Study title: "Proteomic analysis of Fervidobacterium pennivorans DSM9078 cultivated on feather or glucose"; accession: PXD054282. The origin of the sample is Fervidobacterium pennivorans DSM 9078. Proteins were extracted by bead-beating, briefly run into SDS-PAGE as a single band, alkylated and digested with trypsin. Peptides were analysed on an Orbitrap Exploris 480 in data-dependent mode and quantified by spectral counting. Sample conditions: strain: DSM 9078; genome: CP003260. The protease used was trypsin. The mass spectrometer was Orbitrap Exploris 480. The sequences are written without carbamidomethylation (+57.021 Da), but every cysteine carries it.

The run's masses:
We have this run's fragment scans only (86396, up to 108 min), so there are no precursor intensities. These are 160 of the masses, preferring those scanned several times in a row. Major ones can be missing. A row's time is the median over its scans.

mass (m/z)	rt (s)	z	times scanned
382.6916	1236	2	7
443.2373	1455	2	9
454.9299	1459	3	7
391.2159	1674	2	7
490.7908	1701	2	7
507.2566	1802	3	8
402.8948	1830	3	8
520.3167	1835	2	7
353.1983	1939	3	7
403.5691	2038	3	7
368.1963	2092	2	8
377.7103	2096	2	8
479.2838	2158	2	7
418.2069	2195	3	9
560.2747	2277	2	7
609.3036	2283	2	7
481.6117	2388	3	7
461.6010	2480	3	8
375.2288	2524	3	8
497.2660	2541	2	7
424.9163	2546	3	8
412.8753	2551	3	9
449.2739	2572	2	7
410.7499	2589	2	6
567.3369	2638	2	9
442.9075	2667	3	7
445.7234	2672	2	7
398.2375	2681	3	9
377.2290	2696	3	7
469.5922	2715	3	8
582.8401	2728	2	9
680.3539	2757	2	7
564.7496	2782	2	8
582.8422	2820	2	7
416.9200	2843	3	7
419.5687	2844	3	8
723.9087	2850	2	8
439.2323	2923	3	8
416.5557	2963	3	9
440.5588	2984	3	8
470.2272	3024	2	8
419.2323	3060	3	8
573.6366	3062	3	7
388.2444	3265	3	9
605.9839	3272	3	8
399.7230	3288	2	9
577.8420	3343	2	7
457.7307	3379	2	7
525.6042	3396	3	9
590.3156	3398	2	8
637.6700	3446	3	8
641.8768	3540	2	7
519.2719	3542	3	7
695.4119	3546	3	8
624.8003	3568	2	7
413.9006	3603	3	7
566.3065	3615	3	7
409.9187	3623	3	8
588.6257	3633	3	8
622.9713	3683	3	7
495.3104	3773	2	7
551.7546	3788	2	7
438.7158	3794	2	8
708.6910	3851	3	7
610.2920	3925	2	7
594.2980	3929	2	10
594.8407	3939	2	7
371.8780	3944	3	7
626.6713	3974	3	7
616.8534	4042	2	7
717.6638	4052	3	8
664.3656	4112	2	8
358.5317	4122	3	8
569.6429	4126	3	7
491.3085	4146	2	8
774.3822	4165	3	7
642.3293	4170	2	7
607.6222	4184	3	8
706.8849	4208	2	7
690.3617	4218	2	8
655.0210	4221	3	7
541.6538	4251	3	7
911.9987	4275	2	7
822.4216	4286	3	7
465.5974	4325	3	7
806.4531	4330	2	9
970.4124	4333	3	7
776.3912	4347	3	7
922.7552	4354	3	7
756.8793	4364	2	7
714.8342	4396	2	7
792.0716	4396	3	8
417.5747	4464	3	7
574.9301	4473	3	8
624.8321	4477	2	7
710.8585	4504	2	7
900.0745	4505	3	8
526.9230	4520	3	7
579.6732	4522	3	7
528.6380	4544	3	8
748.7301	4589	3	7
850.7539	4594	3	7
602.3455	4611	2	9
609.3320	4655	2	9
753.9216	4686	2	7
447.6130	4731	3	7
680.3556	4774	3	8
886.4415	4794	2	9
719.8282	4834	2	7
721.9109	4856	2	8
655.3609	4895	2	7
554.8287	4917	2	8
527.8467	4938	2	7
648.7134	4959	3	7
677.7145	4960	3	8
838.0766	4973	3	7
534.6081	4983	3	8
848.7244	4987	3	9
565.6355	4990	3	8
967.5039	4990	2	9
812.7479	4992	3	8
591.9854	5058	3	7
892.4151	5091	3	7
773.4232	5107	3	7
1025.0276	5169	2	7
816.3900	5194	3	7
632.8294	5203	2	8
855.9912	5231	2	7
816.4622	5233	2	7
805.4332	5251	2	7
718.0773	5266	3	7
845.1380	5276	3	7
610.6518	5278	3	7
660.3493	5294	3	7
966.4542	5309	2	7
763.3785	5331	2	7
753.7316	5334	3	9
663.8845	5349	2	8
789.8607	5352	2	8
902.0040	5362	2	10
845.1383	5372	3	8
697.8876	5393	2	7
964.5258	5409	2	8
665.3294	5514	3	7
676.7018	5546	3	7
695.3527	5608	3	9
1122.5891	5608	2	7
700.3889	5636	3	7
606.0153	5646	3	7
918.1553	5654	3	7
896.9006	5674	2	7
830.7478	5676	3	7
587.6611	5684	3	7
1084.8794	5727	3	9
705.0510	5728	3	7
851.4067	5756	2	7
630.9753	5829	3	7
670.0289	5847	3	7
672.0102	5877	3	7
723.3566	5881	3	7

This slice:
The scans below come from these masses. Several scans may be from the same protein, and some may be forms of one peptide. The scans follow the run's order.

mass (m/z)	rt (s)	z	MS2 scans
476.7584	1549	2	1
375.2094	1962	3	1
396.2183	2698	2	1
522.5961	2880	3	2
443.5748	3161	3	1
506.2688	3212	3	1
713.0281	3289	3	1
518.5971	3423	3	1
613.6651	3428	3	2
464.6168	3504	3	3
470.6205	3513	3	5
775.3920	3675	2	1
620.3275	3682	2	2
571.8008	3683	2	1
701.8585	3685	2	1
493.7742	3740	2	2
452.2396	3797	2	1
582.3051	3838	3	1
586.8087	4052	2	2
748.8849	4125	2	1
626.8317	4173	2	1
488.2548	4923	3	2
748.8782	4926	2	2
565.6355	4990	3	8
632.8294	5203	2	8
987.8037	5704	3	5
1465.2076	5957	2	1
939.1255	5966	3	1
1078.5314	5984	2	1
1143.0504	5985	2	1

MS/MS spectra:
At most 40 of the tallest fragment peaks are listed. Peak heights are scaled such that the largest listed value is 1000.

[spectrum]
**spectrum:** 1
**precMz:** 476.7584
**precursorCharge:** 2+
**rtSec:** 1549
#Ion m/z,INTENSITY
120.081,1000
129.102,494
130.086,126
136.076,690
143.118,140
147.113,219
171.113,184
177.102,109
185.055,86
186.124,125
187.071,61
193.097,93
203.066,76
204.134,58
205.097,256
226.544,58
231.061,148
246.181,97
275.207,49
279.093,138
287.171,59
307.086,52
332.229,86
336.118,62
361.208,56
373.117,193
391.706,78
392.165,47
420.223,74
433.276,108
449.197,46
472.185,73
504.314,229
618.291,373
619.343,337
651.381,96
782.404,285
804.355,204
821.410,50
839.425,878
Matched peaks: 129.102 y1-18, 130.086 y1-17, 136.076 imm Y, 143.118 a2, 147.113 y1, 171.113 b2, 186.124 int(GK), 187.071 int(DA), 275.207 y2, 287.171 int(TGK), 332.229 y3, 336.118 int(GYD), 391.706 y7^2, 433.276 y4, 504.314 y5, 619.343 y6, 782.404 y7, 821.410 y8-18, 839.425 y8
Peptide candidates:
- LGYDATGKK - 0.99

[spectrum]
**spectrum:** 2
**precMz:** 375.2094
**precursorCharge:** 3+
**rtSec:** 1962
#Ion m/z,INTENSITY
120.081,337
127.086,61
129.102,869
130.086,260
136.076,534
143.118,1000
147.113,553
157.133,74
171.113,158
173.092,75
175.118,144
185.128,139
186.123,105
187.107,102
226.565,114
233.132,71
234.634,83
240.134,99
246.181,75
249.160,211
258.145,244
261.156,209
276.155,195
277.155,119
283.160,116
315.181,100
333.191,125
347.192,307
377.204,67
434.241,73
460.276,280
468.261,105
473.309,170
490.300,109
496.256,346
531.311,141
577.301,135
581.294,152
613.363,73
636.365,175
Matched peaks: 120.081 imm F, 129.102 y1-18, 130.086 y1-17, 136.076 imm Y, 147.113 y1, 157.133 int(AL-28), 185.128 int(AL), 186.123 b2, 258.145 y2-18, 276.155 y2, 315.181 b3-18, 333.191 b3, 347.192 y3, 460.276 y4, 468.261 a4, 496.256 b4, 531.311 y5
Peptide candidates:
- GKFYPALAEK - 0.99

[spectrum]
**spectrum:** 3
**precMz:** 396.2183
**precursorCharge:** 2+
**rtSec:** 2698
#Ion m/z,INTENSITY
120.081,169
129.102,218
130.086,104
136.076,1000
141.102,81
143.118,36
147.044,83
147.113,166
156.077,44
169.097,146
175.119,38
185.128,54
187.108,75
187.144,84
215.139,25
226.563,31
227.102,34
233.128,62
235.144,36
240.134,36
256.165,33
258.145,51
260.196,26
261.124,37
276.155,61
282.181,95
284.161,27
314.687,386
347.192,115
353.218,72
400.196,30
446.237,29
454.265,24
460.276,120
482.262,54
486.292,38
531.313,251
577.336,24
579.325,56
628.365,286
Against scan 2, the neutral mass is about 332.18 Da lighter. Recurring here: that scan's y1, y2, y3, y4 and y5.
Matched peaks: 129.102 y1-18, 130.086 y1-17, 136.076 imm Y, 141.102 int(PA-28), 147.113 y1, 169.097 int(PA), 185.128 int(AL), 233.128 a2, 256.165 int(ALA), 258.145 y2-18, 261.124 b2, 276.155 y2, 282.181 int(PAL), 314.687 y6^2, 347.192 y3, 353.218 int(PALA), 460.276 y4, 482.262 int(PALAE), 531.313 y5, 628.365 y6
Peptide candidates:
- YPALAEK - 0.99

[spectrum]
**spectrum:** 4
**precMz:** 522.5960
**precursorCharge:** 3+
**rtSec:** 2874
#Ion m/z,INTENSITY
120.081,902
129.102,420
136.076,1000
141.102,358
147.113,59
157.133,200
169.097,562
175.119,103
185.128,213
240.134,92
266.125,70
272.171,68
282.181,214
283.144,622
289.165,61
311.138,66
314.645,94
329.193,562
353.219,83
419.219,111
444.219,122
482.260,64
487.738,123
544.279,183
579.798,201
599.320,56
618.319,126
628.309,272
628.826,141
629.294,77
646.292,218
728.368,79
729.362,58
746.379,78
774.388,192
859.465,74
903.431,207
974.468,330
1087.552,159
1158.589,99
Matched peaks: 120.081 imm F, 136.076 imm Y, 141.102 int(PA-28), 157.133 int(AL-28), 169.097 int(PA), 175.119 y1, 185.128 int(AL), 272.171 y2, 282.181 int(PAL), 283.144 a2, 311.138 b2, 314.645 y5-18^2, 329.193 y3, 353.219 int(PALA), 419.219 y11^3, 444.219 y4, 482.260 int(PALAE), 487.738 y8^2, 544.279 y9^2, 579.798 y10^2, 646.292 y5, 774.388 y6, 903.431 y7, 974.468 y8, 1087.552 y9, 1158.589 y10
Peptide candidates:
- FYPALAEKW[+15.9949]DGPR - 0.90

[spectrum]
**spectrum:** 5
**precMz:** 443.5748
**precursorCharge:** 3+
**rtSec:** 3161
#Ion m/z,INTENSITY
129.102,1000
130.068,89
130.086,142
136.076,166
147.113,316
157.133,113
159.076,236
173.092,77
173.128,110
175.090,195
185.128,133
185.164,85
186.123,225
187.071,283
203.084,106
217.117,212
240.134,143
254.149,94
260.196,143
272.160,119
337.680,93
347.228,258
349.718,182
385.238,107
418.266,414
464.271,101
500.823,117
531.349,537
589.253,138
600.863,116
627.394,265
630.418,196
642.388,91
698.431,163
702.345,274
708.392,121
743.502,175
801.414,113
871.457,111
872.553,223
Matched peaks: 136.076 imm Y, 217.117 y2, 272.160 b5-18^2, 464.271 b4, 708.392 b6, 871.457 b7
Peptide candidates:
- RHGIPFYVAAPT - 0.80

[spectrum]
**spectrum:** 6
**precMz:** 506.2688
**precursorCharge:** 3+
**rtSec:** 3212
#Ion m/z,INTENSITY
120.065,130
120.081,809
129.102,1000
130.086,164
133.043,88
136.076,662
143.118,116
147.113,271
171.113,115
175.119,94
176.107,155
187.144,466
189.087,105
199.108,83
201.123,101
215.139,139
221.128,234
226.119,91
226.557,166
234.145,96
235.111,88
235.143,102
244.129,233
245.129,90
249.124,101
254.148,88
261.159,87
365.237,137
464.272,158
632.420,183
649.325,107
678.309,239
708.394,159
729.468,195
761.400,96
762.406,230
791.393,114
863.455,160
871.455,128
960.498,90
Matched peaks: 120.065 y1, 120.081 imm F, 136.076 imm Y, 189.087 y2-18, 464.272 b4, 708.394 b6, 791.393 y8-18, 871.455 b7
Peptide candidates:
- RHGIPFYVAAPTST - 0.80

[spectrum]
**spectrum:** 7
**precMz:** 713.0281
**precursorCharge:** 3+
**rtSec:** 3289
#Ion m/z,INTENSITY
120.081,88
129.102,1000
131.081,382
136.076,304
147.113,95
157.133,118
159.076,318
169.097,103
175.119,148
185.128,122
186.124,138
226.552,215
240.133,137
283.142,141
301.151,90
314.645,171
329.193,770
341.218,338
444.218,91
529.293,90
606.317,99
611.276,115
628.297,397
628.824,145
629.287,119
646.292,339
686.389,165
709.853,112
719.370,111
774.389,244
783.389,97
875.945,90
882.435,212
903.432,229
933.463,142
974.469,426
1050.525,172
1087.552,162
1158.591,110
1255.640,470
Against scan 4, the neutral mass is about 571.30 Da heavier. The peaks in common include scan 4's y3, y4, y5, y6, y7, y8, y9 and y10. Moved by the same mass: that scan's b2 to 882.435 (b8 here).
Matched peaks: 120.081 imm F, 131.081 a2, 136.076 imm Y, 157.133 int(AI-28), 159.076 b2, 169.097 int(PA), 175.119 y1, 185.128 int(AI), 186.124 int(GK), 301.151 int(DGK), 314.645 y5-18^2, 329.193 y3, 444.218 y4, 646.292 y5, 709.853 y12^2, 719.370 b7, 774.389 y6, 783.389 y13^2, 875.945 y15^2, 882.435 b8, 903.432 y7, 933.463 b17^2, 974.469 y8, 1050.525 b10, 1087.552 y9, 1158.591 y10, 1255.640 y11
Peptide candidates:
- SAIDGKFYPALAEKW[+15.9949]DGPR - 0.90

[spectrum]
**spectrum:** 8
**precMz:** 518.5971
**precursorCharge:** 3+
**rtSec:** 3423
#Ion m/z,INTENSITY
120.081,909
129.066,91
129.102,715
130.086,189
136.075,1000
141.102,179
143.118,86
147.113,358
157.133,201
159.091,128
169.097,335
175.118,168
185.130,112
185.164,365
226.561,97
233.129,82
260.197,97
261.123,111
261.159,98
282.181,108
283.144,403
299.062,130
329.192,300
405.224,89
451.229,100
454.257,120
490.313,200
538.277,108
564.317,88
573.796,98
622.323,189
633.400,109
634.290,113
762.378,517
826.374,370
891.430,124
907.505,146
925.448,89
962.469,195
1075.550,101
Compared with scan 4, the neutral mass is about 12.00 Da lighter. Shared peaks include scan 4's y1 and y3. Moved by the same mass: that scan's y5 to 634.290, y6 to 762.378, y7 to 891.430, y8 to 962.469, y9 to 1075.550.
Matched peaks: 120.081 imm F, 136.075 imm Y, 141.102 int(PA-28), 157.133 int(AL-28), 159.091 imm W, 169.097 int(PA), 175.118 y1, 185.130 int(AL), 233.129 int(YP-28), 261.123 int(YP), 282.181 int(PAL), 283.144 a2, 329.192 y3, 538.277 y9^2, 573.796 y10^2, 622.323 y11^2, 634.290 y5, 762.378 y6, 891.430 y7, 962.469 y8, 1075.550 y9
Peptide candidates:
- FYPALAEKW[+3.9949]DGPR - 0.90

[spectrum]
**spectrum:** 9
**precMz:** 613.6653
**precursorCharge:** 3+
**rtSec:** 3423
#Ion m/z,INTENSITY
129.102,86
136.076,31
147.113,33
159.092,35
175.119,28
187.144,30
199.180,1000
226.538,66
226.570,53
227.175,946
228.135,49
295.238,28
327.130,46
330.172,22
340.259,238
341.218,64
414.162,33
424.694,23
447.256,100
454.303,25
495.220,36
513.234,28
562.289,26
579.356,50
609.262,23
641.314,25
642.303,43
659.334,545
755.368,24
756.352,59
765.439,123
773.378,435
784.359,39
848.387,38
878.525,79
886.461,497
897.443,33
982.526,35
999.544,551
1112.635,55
Matched peaks: 129.102 y1-18, 136.076 imm Y, 147.113 y1, 159.092 imm W, 187.144 a2, 424.694 b8^2, 579.356 y4, 765.439 y5, 848.387 b8, 878.525 y6
Peptide candidates:
- LTKDGGM[+15.9949]EIIWYLRK - 0.90
Looks chimeric with: IIILNPDNSVK [z=2] - 227.175 b2, 340.259 b3, 447.256 y4, 659.334 y6, 773.378 y7, 886.461 y8, 999.544 y9, 1112.635 y10

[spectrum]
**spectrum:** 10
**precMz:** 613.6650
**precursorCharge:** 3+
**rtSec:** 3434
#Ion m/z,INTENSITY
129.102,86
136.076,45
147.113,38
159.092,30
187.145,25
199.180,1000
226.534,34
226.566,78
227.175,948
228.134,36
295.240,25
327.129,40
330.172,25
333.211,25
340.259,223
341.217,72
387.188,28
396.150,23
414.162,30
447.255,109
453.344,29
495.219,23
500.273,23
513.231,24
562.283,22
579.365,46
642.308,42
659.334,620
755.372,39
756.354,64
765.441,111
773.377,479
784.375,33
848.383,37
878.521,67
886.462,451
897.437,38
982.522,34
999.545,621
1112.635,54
The same precursor as scan 9 and at about the same time. Recurring here: scan 9's b8, y1, y4, y5 and y6.
Matched peaks: 129.102 y1-18, 136.076 imm Y, 147.113 y1, 159.092 imm W, 187.145 a2, 579.365 y4, 765.441 y5, 848.383 b8, 878.521 y6
Peptide candidates:
- LTKDGGM[+15.9949]EIIWYLRK - 0.90
Looks chimeric with: IIILNPDNSVK [z=2] - 227.175 b2, 333.211 y3, 340.259 b3, 447.255 y4, 453.344 b4, 562.283 y5, 659.334 y6, 773.377 y7, 886.462 y8, 999.545 y9, 1112.635 y10

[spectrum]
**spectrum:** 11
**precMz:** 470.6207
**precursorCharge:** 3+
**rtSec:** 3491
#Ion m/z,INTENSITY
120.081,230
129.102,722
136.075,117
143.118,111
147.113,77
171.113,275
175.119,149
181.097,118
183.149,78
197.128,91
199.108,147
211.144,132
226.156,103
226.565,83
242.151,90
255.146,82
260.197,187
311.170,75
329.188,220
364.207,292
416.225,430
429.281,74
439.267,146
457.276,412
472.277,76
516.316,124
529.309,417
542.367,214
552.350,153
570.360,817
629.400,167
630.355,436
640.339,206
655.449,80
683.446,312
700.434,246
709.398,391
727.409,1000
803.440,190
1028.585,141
Matched peaks: 171.113 int(PT-28), 175.119 y1, 181.097 int(PT-18), 183.149 int(LP-28), 199.108 int(PT), 211.144 int(LP), 255.146 y2-17, 364.207 y7^2, 416.225 y4, 429.281 a5, 439.267 b5-18, 457.276 b5, 529.309 y5, 542.367 a6, 552.350 b6-18, 570.360 b6, 630.355 y6, 655.449 a7, 683.446 b7, 709.398 y7-18, 727.409 y7
Peptide candidates:
- KGGTLILPTLSGPR - 0.50
- KGGTLIIPTLSGPR - 0.50
Looks chimeric with: AAVAIILDR [z=2] - 242.151 b3, 516.316 y4, 629.400 y5, 700.434 y6

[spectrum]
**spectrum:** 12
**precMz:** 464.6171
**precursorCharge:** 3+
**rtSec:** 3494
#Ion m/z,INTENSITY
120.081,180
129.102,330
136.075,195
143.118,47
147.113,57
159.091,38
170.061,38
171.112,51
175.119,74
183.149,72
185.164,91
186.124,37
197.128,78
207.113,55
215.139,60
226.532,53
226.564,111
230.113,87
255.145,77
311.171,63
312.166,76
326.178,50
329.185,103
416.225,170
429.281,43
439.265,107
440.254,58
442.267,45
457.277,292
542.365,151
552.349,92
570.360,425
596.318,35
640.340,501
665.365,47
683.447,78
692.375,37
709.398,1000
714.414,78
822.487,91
Matched peaks: 175.119 y1, 186.124 b2, 197.128 int(T[-18.0106]L), 215.139 int(TL), 255.145 y2-17, 312.166 y3-17, 416.225 y4, 429.281 a5, 439.265 b5-18, 440.254 b5-17, 457.277 b5, 542.365 a6, 552.349 b6-18, 570.360 b6, 683.447 b7, 692.375 y7-17, 709.398 y7, 822.487 y8
Peptide candidates:
- KGGTLILPT[-18.0106]LSGPR - 0.20
- KGGTLIIPT[-18.0106]LSGPR - 0.20

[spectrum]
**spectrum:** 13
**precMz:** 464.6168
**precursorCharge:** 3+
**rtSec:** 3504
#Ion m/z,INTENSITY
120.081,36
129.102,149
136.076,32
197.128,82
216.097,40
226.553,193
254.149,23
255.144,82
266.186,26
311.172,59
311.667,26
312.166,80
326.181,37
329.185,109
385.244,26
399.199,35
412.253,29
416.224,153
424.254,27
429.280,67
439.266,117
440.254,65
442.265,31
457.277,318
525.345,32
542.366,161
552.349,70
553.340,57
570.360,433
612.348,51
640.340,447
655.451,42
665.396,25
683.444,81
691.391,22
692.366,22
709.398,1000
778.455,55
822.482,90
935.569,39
Matched peaks: 197.128 int(T[-18.0106]L), 216.097 int(GGT), 255.144 y2-17, 312.166 y3-17, 326.181 b4-18, 385.244 int(GTLI), 399.199 y4-17, 416.224 y4, 429.280 a5, 439.266 b5-18, 440.254 b5-17, 457.277 b5, 542.366 a6, 552.349 b6-18, 570.360 b6, 612.348 y6, 655.451 a7, 683.444 b7, 691.391 y7-18, 692.366 y7-17, 709.398 y7, 822.482 y8, 935.569 y9
Peptide candidates:
- KGGTLILPT[-18.0106]LSGPR - 0.20
- KGGTLIIPT[-18.0106]LSGPR - 0.20

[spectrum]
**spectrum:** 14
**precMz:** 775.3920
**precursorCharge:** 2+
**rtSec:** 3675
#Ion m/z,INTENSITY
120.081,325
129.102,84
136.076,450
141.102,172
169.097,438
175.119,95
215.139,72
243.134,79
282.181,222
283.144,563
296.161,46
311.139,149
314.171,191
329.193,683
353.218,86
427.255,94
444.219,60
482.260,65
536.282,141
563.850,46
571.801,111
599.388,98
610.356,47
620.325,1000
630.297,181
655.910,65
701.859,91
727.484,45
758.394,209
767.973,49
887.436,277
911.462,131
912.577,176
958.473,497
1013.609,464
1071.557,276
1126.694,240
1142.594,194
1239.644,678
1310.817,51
Relative to scan 8, the neutral mass is about 4.00 Da lighter. Recurring here: that scan's y1 and y3. Moved by the same mass: that scan's y5 to 630.297, y6 to 758.394, y7 to 887.436, y8 to 958.473, y9 to 1071.557.
Matched peaks: 120.081 imm F, 136.076 imm Y, 141.102 int(PA-28), 169.097 int(PA), 175.119 y1, 282.181 int(PAL), 283.144 a2, 296.161 int(LAE-18), 311.139 b2, 314.171 int(LAE), 329.193 y3, 353.218 int(PALA), 444.219 y4, 482.260 int(PALAE), 536.282 y9^2, 571.801 y10^2, 610.356 int(PALAEK), 620.325 y11^2, 630.297 y5, 701.859 y12^2, 758.394 y6, 887.436 y7, 958.473 y8, 1071.557 y9, 1142.594 y10, 1239.644 y11
Peptide candidates:
- FYPALAEKWDGPR - 0.99

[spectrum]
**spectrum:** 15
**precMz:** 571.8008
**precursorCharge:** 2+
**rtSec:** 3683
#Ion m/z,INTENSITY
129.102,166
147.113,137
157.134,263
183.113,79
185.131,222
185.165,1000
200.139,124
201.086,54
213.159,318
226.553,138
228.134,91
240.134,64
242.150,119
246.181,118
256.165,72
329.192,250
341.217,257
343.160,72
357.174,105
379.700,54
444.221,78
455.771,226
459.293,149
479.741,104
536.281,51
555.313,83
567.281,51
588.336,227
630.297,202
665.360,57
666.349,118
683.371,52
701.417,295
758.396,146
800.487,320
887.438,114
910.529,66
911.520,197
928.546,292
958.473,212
Against scan 14, this peptide measures about 407.18 Da lighter. Recurring here: that scan's y3, y4, y5, y6, y7, y8 and y9^2.
Matched peaks: 157.134 a2, 185.131 b2, 256.165 b3, 329.192 y3, 379.700 y6^2, 444.221 y4, 479.741 y8^2, 536.281 y9^2, 630.297 y5, 758.396 y6, 887.438 y7, 958.473 y8
Peptide candidates:
- ALAEKWDGPR - 0.99

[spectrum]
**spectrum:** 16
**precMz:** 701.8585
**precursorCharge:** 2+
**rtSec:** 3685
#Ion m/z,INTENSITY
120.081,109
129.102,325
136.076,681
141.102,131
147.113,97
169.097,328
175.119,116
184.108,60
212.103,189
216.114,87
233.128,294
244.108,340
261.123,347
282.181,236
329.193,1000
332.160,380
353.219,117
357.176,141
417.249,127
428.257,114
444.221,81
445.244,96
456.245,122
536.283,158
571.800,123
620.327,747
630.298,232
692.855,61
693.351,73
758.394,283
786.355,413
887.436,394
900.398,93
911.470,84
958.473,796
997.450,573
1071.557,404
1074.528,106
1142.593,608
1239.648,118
Relative to scan 14, this peptide measures about 147.07 Da lighter. Recurring here: that scan's y7, y8, y9, y9^2, y10, y10^2, y11 and y11^2.
Matched peaks: 136.076 imm Y, 141.102 int(PA-28), 169.097 int(PA), 175.119 y1, 233.128 a2, 261.123 b2, 282.181 int(PAL), 329.193 y3, 332.160 b3, 353.219 int(PALA), 417.249 a4, 444.221 y4, 445.244 b4, 536.283 y9^2, 571.800 y10^2, 620.327 y11^2, 630.298 y5, 692.855 p-18^2, 693.351 p-17^2, 758.394 y6, 887.436 y7, 958.473 y8, 1071.557 y9, 1074.528 b9, 1142.593 y10, 1239.648 y11
Peptide candidates:
- YPALAEKWDGPR - 0.99

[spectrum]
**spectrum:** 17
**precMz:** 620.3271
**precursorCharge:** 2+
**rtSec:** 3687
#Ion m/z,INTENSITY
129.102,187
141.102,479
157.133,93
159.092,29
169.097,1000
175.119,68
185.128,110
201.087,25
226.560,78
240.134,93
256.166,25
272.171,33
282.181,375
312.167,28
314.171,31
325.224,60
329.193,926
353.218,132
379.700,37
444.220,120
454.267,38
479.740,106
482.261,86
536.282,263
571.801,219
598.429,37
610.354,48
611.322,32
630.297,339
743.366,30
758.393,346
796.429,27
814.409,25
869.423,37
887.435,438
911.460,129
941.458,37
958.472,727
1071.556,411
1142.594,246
Against scan 15, this peptide measures about 97.05 Da heavier. The peaks in common include that scan's y4, y5, y6, y6^2, y7, y8, y8^2 and y9^2. Moved by the same mass: scan 15's b2 to 282.181 (b3 here), b3 to 353.218 (b4 here).
Matched peaks: 141.102 a2, 157.133 int(AL-28), 159.092 imm W, 169.097 b2, 175.119 y1, 185.128 int(AL), 201.087 int(AE), 256.166 int(ALA), 272.171 y2, 282.181 b3, 312.167 y3-17, 314.171 int(LAE), 325.224 a4, 329.193 y3, 353.218 b4, 379.700 y6^2, 444.220 y4, 454.267 a5, 479.740 y8^2, 482.261 b5, 536.282 y9^2, 571.801 y10^2, 610.354 b6, 611.322 p-18^2, 630.297 y5, 758.393 y6, 796.429 b7, 869.423 y7-18, 887.435 y7, 911.460 b8, 958.472 y8, 1071.556 y9, 1142.594 y10
Peptide candidates:
- PALAEKWDGPR - 0.99

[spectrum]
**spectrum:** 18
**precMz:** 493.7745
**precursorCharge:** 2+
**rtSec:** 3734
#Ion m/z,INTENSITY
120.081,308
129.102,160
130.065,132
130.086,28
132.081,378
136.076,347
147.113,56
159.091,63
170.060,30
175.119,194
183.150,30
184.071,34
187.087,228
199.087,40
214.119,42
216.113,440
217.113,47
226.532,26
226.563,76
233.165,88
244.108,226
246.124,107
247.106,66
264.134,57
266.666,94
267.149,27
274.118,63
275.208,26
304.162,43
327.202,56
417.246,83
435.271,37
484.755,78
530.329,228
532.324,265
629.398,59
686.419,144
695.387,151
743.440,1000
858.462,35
Matched peaks: 159.091 imm W, 175.119 y1, 214.119 int(GGV), 216.113 a2, 244.108 b2, 304.162 y2, 327.202 int(GGVL), 417.246 y3, 530.329 y4, 629.398 y5, 686.419 y6, 743.440 y7
Peptide candidates:
- GWGGVLIER - 0.99

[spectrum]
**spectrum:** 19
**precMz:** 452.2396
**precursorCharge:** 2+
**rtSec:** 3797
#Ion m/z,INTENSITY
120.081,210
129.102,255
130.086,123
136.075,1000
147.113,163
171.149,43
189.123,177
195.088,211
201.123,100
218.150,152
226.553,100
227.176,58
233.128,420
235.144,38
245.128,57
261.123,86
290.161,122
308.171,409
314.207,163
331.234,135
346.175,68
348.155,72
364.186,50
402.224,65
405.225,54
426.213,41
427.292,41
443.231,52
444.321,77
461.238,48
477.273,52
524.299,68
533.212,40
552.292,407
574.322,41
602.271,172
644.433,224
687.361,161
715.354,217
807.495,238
Matched peaks: 120.081 imm F, 136.075 imm Y, 189.123 y2, 195.088 b2, 245.128 int(PF), 290.161 b3-18, 308.171 b3, 405.225 b4, 443.231 p-18^2, 524.299 a5, 552.292 b5, 687.361 a6, 715.354 b6
Peptide candidates:
- HGIPFYVA - 0.95

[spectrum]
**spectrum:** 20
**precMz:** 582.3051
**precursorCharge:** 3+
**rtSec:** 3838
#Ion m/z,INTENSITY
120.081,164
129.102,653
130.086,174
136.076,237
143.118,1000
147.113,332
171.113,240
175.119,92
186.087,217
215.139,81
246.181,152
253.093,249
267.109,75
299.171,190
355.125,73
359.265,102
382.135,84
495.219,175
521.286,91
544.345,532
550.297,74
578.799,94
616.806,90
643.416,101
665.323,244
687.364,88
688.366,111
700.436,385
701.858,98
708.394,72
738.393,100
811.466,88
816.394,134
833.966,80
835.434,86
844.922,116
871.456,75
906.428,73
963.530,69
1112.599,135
Matched peaks: 120.081 imm F, 136.076 imm Y, 521.286 b9^2, 708.394 b6, 871.456 b7, 1112.599 b10
Peptide candidates:
- RHGIPFYVAAPTSTID - 0.70

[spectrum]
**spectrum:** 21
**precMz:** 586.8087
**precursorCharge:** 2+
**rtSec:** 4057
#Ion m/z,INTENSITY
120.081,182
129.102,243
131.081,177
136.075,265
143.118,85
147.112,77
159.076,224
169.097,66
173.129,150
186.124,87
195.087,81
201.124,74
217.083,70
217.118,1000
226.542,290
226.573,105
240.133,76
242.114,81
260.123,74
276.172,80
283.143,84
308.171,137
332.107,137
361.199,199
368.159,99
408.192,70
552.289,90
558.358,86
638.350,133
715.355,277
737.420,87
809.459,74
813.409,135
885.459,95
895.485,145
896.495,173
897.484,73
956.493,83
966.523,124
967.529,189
Compared with scan 19, the neutral mass is about 269.14 Da heavier. Recurring here: scan 19's b2, b3, b5 and b6.
Matched peaks: 120.081 imm F, 136.075 imm Y, 195.087 b2, 217.118 y2, 240.133 int(AAP), 308.171 b3, 408.192 int(PFY), 552.289 b5, 715.355 b6, 885.459 b8, 956.493 b9
Peptide candidates:
- HGIPFYVAAPT - 0.99

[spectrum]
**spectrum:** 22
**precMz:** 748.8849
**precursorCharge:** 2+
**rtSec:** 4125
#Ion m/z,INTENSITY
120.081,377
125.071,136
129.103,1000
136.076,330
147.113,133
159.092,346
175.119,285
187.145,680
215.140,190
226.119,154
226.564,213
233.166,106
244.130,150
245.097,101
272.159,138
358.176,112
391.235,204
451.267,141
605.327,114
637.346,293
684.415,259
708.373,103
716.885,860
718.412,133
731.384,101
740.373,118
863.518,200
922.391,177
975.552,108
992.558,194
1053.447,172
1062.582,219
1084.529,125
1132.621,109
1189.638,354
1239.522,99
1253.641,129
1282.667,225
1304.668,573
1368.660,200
Matched peaks: 136.076 imm Y, 159.092 imm W, 175.119 y1, 226.119 b2-18, 244.130 b2, 358.176 b4, 451.267 y3, 637.346 y4, 716.885 p-64^2, 740.373 p-17^2, 863.518 y6, 992.558 y7, 1132.621 y9-64, 1189.638 y10-64, 1253.641 y10, 1304.668 y11-64, 1368.660 y11
Peptide candidates:
- KDGGM[+15.9949]EIIWYLR - 0.99

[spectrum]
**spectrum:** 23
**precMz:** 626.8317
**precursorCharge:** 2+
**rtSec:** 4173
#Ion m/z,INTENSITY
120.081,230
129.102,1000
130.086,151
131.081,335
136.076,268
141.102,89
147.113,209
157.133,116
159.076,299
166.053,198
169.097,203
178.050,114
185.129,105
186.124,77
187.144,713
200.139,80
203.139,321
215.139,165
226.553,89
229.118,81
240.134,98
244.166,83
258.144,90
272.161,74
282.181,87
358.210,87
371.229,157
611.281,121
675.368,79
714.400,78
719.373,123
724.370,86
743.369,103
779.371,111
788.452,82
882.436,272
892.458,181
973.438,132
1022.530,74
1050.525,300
Compared with scan 7, this peptide measures about 884.41 Da lighter. Recurring here: that scan's b2, b7, b8 and b10. Shifted by that mass: scan 7's y9 to 203.139 (y2 here), y11 to 371.229 (y4 here).
Matched peaks: 120.081 imm F, 131.081 a2, 136.076 imm Y, 159.076 b2, 185.129 y2-18, 203.139 y2, 244.166 a3, 272.161 b3, 282.181 int(PAL), 371.229 y4, 719.373 b7, 882.436 b8, 1022.530 a10, 1050.525 b10
Peptide candidates:
- SAIDGKFYPALA - 0.80

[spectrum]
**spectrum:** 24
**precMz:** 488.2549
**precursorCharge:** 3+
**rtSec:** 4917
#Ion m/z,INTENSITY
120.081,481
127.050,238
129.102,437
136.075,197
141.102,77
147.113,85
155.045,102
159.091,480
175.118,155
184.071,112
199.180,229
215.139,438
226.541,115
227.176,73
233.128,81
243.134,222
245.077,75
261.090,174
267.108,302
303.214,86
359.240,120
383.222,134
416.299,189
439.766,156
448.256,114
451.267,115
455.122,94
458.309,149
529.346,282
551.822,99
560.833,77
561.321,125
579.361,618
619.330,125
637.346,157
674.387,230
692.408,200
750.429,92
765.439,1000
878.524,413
Against scan 10, the neutral mass is about 376.23 Da lighter. Shared peaks include scan 10's y1, y4, y5 and y6.
Matched peaks: 127.050 a2, 129.102 y1-18, 136.075 imm Y, 147.113 y1, 155.045 b2, 159.091 imm W, 184.071 a3, 199.180 int(II-28), 215.139 int(EI-28), 227.176 int(II), 243.134 int(EI), 261.090 int(ME), 303.214 y2, 383.222 y5^2, 416.299 y3, 439.766 y6^2, 551.822 y8-18^2, 560.833 y8^2, 579.361 y4, 619.330 int(WYLR), 765.439 y5, 878.524 y6
Peptide candidates:
- D[-18.0106]GGMEIIWYLRK - 0.65
- DGGME[-18.0106]IIWYLRK - 0.20

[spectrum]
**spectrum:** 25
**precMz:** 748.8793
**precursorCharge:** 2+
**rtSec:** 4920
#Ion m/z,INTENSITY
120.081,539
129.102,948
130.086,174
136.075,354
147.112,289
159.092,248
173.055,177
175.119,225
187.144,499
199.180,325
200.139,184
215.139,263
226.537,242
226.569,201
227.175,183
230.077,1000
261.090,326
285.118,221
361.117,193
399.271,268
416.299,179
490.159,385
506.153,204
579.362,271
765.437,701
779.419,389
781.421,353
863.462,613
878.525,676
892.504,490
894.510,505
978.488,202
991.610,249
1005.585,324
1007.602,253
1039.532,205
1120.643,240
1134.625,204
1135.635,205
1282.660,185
Relative to scan 10, the neutral mass is about 342.23 Da lighter. The peaks in common include scan 10's y1, y4, y5 and y6. Shifted by that mass: scan 10's b8 to 506.153 (b5 here).
Matched peaks: 129.102 y1-18, 130.086 y1-17, 136.075 imm Y, 147.112 y1, 159.092 imm W, 173.055 b2, 230.077 b3, 399.271 y3-17, 416.299 y3, 506.153 b5, 579.362 y4, 765.437 y5, 878.525 y6, 991.610 y7, 1120.643 y8
Peptide candidates:
- DGGM[+15.9949]EIIWYLRK - 0.99

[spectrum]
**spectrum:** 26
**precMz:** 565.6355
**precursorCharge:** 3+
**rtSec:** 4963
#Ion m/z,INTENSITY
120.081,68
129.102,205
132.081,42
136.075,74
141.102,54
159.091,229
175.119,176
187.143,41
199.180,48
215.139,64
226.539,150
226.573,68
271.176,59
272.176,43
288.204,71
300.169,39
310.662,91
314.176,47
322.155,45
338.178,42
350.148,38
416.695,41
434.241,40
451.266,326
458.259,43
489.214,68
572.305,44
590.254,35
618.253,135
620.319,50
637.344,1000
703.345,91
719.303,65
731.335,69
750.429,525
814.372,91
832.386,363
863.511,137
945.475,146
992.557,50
Relative to scan 22, the neutral mass is about 198.13 Da heavier. Shared peaks include scan 22's y1, y3, y4, y6 and y7.
Matched peaks: 136.075 imm Y, 159.091 imm W, 175.119 y1, 187.143 a2, 215.139 b2, 271.176 y2-17, 272.176 int(IW-28), 288.204 y2, 300.169 int(IW), 310.662 y4-17^2, 322.155 int(WY-28), 350.148 int(WY), 416.695 b8^2, 434.241 y3-17, 451.266 y3, 458.259 b4, 572.305 b6, 620.319 y4-17, 637.344 y4, 703.345 b7, 750.429 y5, 814.372 b8-18, 832.386 b8, 863.511 y6, 945.475 b9, 992.557 y7
Peptide candidates:
- LTKDGGMEIIWYLR - 0.99

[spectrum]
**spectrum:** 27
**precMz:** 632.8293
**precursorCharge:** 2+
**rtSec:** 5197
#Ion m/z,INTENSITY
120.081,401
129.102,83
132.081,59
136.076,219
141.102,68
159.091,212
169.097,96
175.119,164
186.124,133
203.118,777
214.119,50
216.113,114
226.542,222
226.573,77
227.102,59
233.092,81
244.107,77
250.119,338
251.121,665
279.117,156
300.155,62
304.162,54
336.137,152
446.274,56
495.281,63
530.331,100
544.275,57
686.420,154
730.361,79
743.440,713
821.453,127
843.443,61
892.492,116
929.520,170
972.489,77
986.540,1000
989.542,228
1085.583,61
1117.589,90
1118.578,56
Against scan 18, the neutral mass is about 278.11 Da heavier. Recurring here: that scan's y1, y2, y4, y6 and y7.
Matched peaks: 120.081 imm F, 159.091 imm W, 175.119 y1, 214.119 int(GGV), 216.113 int(GW-28), 244.107 int(GW), 251.121 a2, 279.117 b2, 304.162 y2, 336.137 b3, 530.331 y4, 686.420 y6, 743.440 y7, 929.520 y8, 986.540 y9, 1117.589 y10
Peptide candidates:
- FMGWGGVLIER - 0.99

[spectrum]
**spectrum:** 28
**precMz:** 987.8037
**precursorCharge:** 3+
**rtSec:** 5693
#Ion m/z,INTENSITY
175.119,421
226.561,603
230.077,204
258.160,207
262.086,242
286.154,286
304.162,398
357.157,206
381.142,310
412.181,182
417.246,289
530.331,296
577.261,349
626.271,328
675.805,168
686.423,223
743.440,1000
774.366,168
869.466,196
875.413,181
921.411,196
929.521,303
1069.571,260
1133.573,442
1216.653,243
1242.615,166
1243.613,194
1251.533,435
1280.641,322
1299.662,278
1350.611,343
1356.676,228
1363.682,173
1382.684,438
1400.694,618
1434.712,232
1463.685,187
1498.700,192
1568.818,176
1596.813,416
Matched peaks: 175.119 y1, 230.077 b2, 286.154 y2-18, 304.162 y2, 412.181 b4-18, 417.246 y3, 530.331 y4, 626.271 b12^2, 675.805 b13^2, 774.366 b7, 875.413 b8, 1251.533 b12, 1350.611 b13, 1463.685 b14
Peptide candidates:
- NDTVSKETSSSDVIAMFMSWGGTLIER - 0.90

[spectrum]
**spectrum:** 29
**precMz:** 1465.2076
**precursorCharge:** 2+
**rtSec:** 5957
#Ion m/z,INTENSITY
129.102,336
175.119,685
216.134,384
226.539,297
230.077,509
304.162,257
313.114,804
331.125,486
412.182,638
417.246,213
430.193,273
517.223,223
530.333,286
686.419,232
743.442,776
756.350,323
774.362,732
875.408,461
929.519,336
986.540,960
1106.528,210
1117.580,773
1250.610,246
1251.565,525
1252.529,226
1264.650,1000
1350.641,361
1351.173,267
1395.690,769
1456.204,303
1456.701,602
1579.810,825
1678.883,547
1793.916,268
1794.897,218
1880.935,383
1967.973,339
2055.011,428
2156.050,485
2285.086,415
Against scan 27, this peptide measures about 1664.76 Da heavier. Shared peaks include that scan's y1, y2, y4, y6, y7, y8, y9 and y10.
Matched peaks: 175.119 y1, 216.134 int(SK), 230.077 b2, 304.162 y2, 313.114 b3-18, 331.125 b3, 412.182 b4-18, 417.246 y3, 430.193 b4, 517.223 b5, 530.333 y4, 686.419 y6, 743.442 y7, 756.350 b7-18, 774.362 b7, 875.408 b8, 929.519 y8, 986.540 y9, 1117.580 y10, 1250.610 y23^2, 1264.650 y11, 1395.690 y12, 1456.204 p-18^2, 1456.701 p-17^2, 1579.810 y14, 1678.883 y15, 1793.916 y16, 1880.935 y17, 1967.973 y18, 2055.011 y19, 2156.050 y20, 2285.086 y21
Peptide candidates:
- NDTVSKETSSSDVIAMFMGWGGVLIER - 0.99

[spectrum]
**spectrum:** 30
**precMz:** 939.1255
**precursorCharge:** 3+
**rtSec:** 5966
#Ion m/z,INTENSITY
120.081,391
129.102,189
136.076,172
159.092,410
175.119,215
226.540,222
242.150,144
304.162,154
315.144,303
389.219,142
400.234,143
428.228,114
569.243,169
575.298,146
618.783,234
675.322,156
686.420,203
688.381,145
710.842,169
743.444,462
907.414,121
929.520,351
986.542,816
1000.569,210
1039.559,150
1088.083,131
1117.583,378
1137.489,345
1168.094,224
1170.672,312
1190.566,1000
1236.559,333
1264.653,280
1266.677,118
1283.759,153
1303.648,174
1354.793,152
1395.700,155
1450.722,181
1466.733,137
Compared with scan 29, the neutral mass is about 114.05 Da lighter. Shared peaks include scan 29's y2, y6, y7, y8, y9, y10, y11 and y12.
Matched peaks: 120.081 imm F, 159.092 imm W, 175.119 y1, 304.162 y2, 569.243 b11^2, 618.783 b12^2, 675.322 b13^2, 686.420 y6, 710.842 b14^2, 743.444 y7, 929.520 y8, 986.542 y9, 1117.583 y10, 1137.489 b11, 1236.559 b12, 1264.653 y11, 1395.700 y12, 1466.733 y13
Peptide candidates:
- DTVSKETSSSDVIAMFMGWGGVLIER - 0.90

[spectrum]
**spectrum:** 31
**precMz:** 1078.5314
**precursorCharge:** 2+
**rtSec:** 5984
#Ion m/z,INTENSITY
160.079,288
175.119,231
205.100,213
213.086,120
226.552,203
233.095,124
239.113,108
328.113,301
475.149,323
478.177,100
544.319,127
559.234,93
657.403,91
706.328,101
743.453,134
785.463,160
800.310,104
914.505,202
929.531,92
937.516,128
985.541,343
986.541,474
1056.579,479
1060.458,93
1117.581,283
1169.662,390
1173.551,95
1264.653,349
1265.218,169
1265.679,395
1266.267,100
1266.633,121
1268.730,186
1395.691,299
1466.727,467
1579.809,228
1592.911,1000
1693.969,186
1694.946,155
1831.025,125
Against scan 30, the neutral mass is about 659.31 Da lighter. Shared peaks include that scan's y1, y9, y10, y11, y12 and y13. Moved by the same mass: scan 30's b11 to 478.177 (b5 here).
Matched peaks: 175.119 y1, 478.177 b5, 559.234 b6-18, 986.541 y9, 1117.581 y10, 1264.653 y11, 1395.691 y12, 1466.727 y13, 1579.809 y14
Peptide candidates:
- TSSSDVIAMFMGWGGVLIER - 0.99

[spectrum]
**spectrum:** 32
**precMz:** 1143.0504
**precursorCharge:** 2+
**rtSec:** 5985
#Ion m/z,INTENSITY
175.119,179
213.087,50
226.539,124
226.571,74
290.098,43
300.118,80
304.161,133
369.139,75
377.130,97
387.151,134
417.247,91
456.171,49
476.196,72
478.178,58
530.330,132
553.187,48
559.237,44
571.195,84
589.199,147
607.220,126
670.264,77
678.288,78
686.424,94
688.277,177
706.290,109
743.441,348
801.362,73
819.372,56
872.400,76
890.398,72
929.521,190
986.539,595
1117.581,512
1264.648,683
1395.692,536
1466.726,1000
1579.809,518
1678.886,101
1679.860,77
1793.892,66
Relative to scan 31, the neutral mass is about 129.04 Da heavier. Recurring here: that scan's y1, y9, y10, y11, y12, y13 and y14. Shifted by that mass: scan 31's b5 to 607.220 (b6 here).
Matched peaks: 175.119 y1, 213.087 b2-18, 290.098 int(SSD), 300.118 b3-18, 304.161 y2, 377.130 int(SSSD), 387.151 b4-18, 417.247 y3, 530.330 y4, 607.220 b6, 686.424 y6, 688.277 b7-18, 706.290 b7, 743.441 y7, 801.362 b8-18, 819.372 b8, 872.400 b9-18, 929.521 y8, 986.539 y9, 1117.581 y10, 1264.648 y11, 1395.692 y12, 1466.726 y13, 1579.809 y14, 1678.886 y15, 1793.892 y16
Peptide candidates:
- ETSSSDVIAMFMGWGGVLIER - 0.99

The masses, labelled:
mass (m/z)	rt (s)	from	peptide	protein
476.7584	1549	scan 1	LGYDATGKK	ABC-type dipeptide transport system, periplasmic component (H9UEE5)
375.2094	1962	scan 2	GKFYPALAEK	ABC-type dipeptide transport system, periplasmic component (H9UEE5)
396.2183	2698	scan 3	YPALAEK	ABC-type dipeptide transport system, periplasmic component (H9UEE5)
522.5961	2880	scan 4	FYPALAEKW[+15.9949]DGPR	ABC-type dipeptide transport system, periplasmic component (H9UEE5)
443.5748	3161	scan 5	RHGIPFYVAAPT (uncertain)	mtnA, if the peptide is right
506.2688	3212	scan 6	RHGIPFYVAAPTST (uncertain)	mtnA, if the peptide is right
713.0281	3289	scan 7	SAIDGKFYPALAEKW[+15.9949]DGPR	ABC-type dipeptide transport system, periplasmic component (H9UEE5)
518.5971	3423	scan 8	FYPALAEKW[+3.9949]DGPR	ABC-type dipeptide transport system, periplasmic component (H9UEE5)
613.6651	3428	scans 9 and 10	LTKDGGM[+15.9949]EIIWYLRK	ABC-type dipeptide transport system, periplasmic component (H9UEE5)
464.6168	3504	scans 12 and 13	KGGTLILPT[-18.0106]LSGPR (only a guess)	ABC-type dipeptide transport system, periplasmic component (H9UEE5), if the peptide is right
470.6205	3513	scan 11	KGGTLILPTLSGPR (I or L uncertain)	ABC-type dipeptide transport system, periplasmic component (H9UEE5)
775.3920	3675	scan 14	FYPALAEKWDGPR	ABC-type dipeptide transport system, periplasmic component (H9UEE5)
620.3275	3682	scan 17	PALAEKWDGPR	ABC-type dipeptide transport system, periplasmic component (H9UEE5)
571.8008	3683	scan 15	ALAEKWDGPR	ABC-type dipeptide transport system, periplasmic component (H9UEE5)
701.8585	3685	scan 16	YPALAEKWDGPR	ABC-type dipeptide transport system, periplasmic component (H9UEE5)
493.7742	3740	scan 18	GWGGVLIER	ABC-type dipeptide transport system, periplasmic component (H9UEE5)
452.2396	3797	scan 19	HGIPFYVA	mtnA
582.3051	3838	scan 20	RHGIPFYVAAPTSTID (uncertain)	mtnA, if the peptide is right
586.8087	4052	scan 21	HGIPFYVAAPT	mtnA
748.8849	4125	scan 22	KDGGM[+15.9949]EIIWYLR	ABC-type dipeptide transport system, periplasmic component (H9UEE5)
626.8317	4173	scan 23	SAIDGKFYPALA (uncertain)	ABC-type dipeptide transport system, periplasmic component (H9UEE5), if the peptide is right
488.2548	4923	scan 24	D[-18.0106]GGMEIIWYLRK (site uncertain)	ABC-type dipeptide transport system, periplasmic component (H9UEE5)
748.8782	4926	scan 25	DGGM[+15.9949]EIIWYLRK	ABC-type dipeptide transport system, periplasmic component (H9UEE5)
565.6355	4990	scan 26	LTKDGGMEIIWYLR	ABC-type dipeptide transport system, periplasmic component (H9UEE5)
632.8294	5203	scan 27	FMGWGGVLIER	ABC-type dipeptide transport system, periplasmic component (H9UEE5)
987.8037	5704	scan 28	NDTVSKETSSSDVIAMFMSWGGTLIER	a variant or close relative of ABC-type dipeptide transport system, periplasmic component (H9UEE5)
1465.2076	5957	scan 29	NDTVSKETSSSDVIAMFMGWGGVLIER	ABC-type dipeptide transport system, periplasmic component (H9UEE5)
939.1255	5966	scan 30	DTVSKETSSSDVIAMFMGWGGVLIER	ABC-type dipeptide transport system, periplasmic component (H9UEE5)
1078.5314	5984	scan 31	TSSSDVIAMFMGWGGVLIER	ABC-type dipeptide transport system, periplasmic component (H9UEE5)
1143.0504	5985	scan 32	ETSSSDVIAMFMGWGGVLIER	ABC-type dipeptide transport system, periplasmic component (H9UEE5)

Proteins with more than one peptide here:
- Scans 1, 2, 3, 4, 7, 8, 9, 10, 11, 14, 15, 16, 17, 18, 22, 24, 25, 26, 27, 28, 29, 30, 31 and 32: 20 peptides of ABC-type dipeptide transport system, periplasmic component (Ferpe_1837, H9UEE5) or of its close relatives. Scans 12, 13 and 23 may belong here too.
- Scans 19 and 21: 2 peptides of Methylthioribose-1-phosphate isomerase (mtnA, H9U9M0). These scans cover residues 270-280 of its 357 residues. Scans 5, 6 and 20 may belong here too.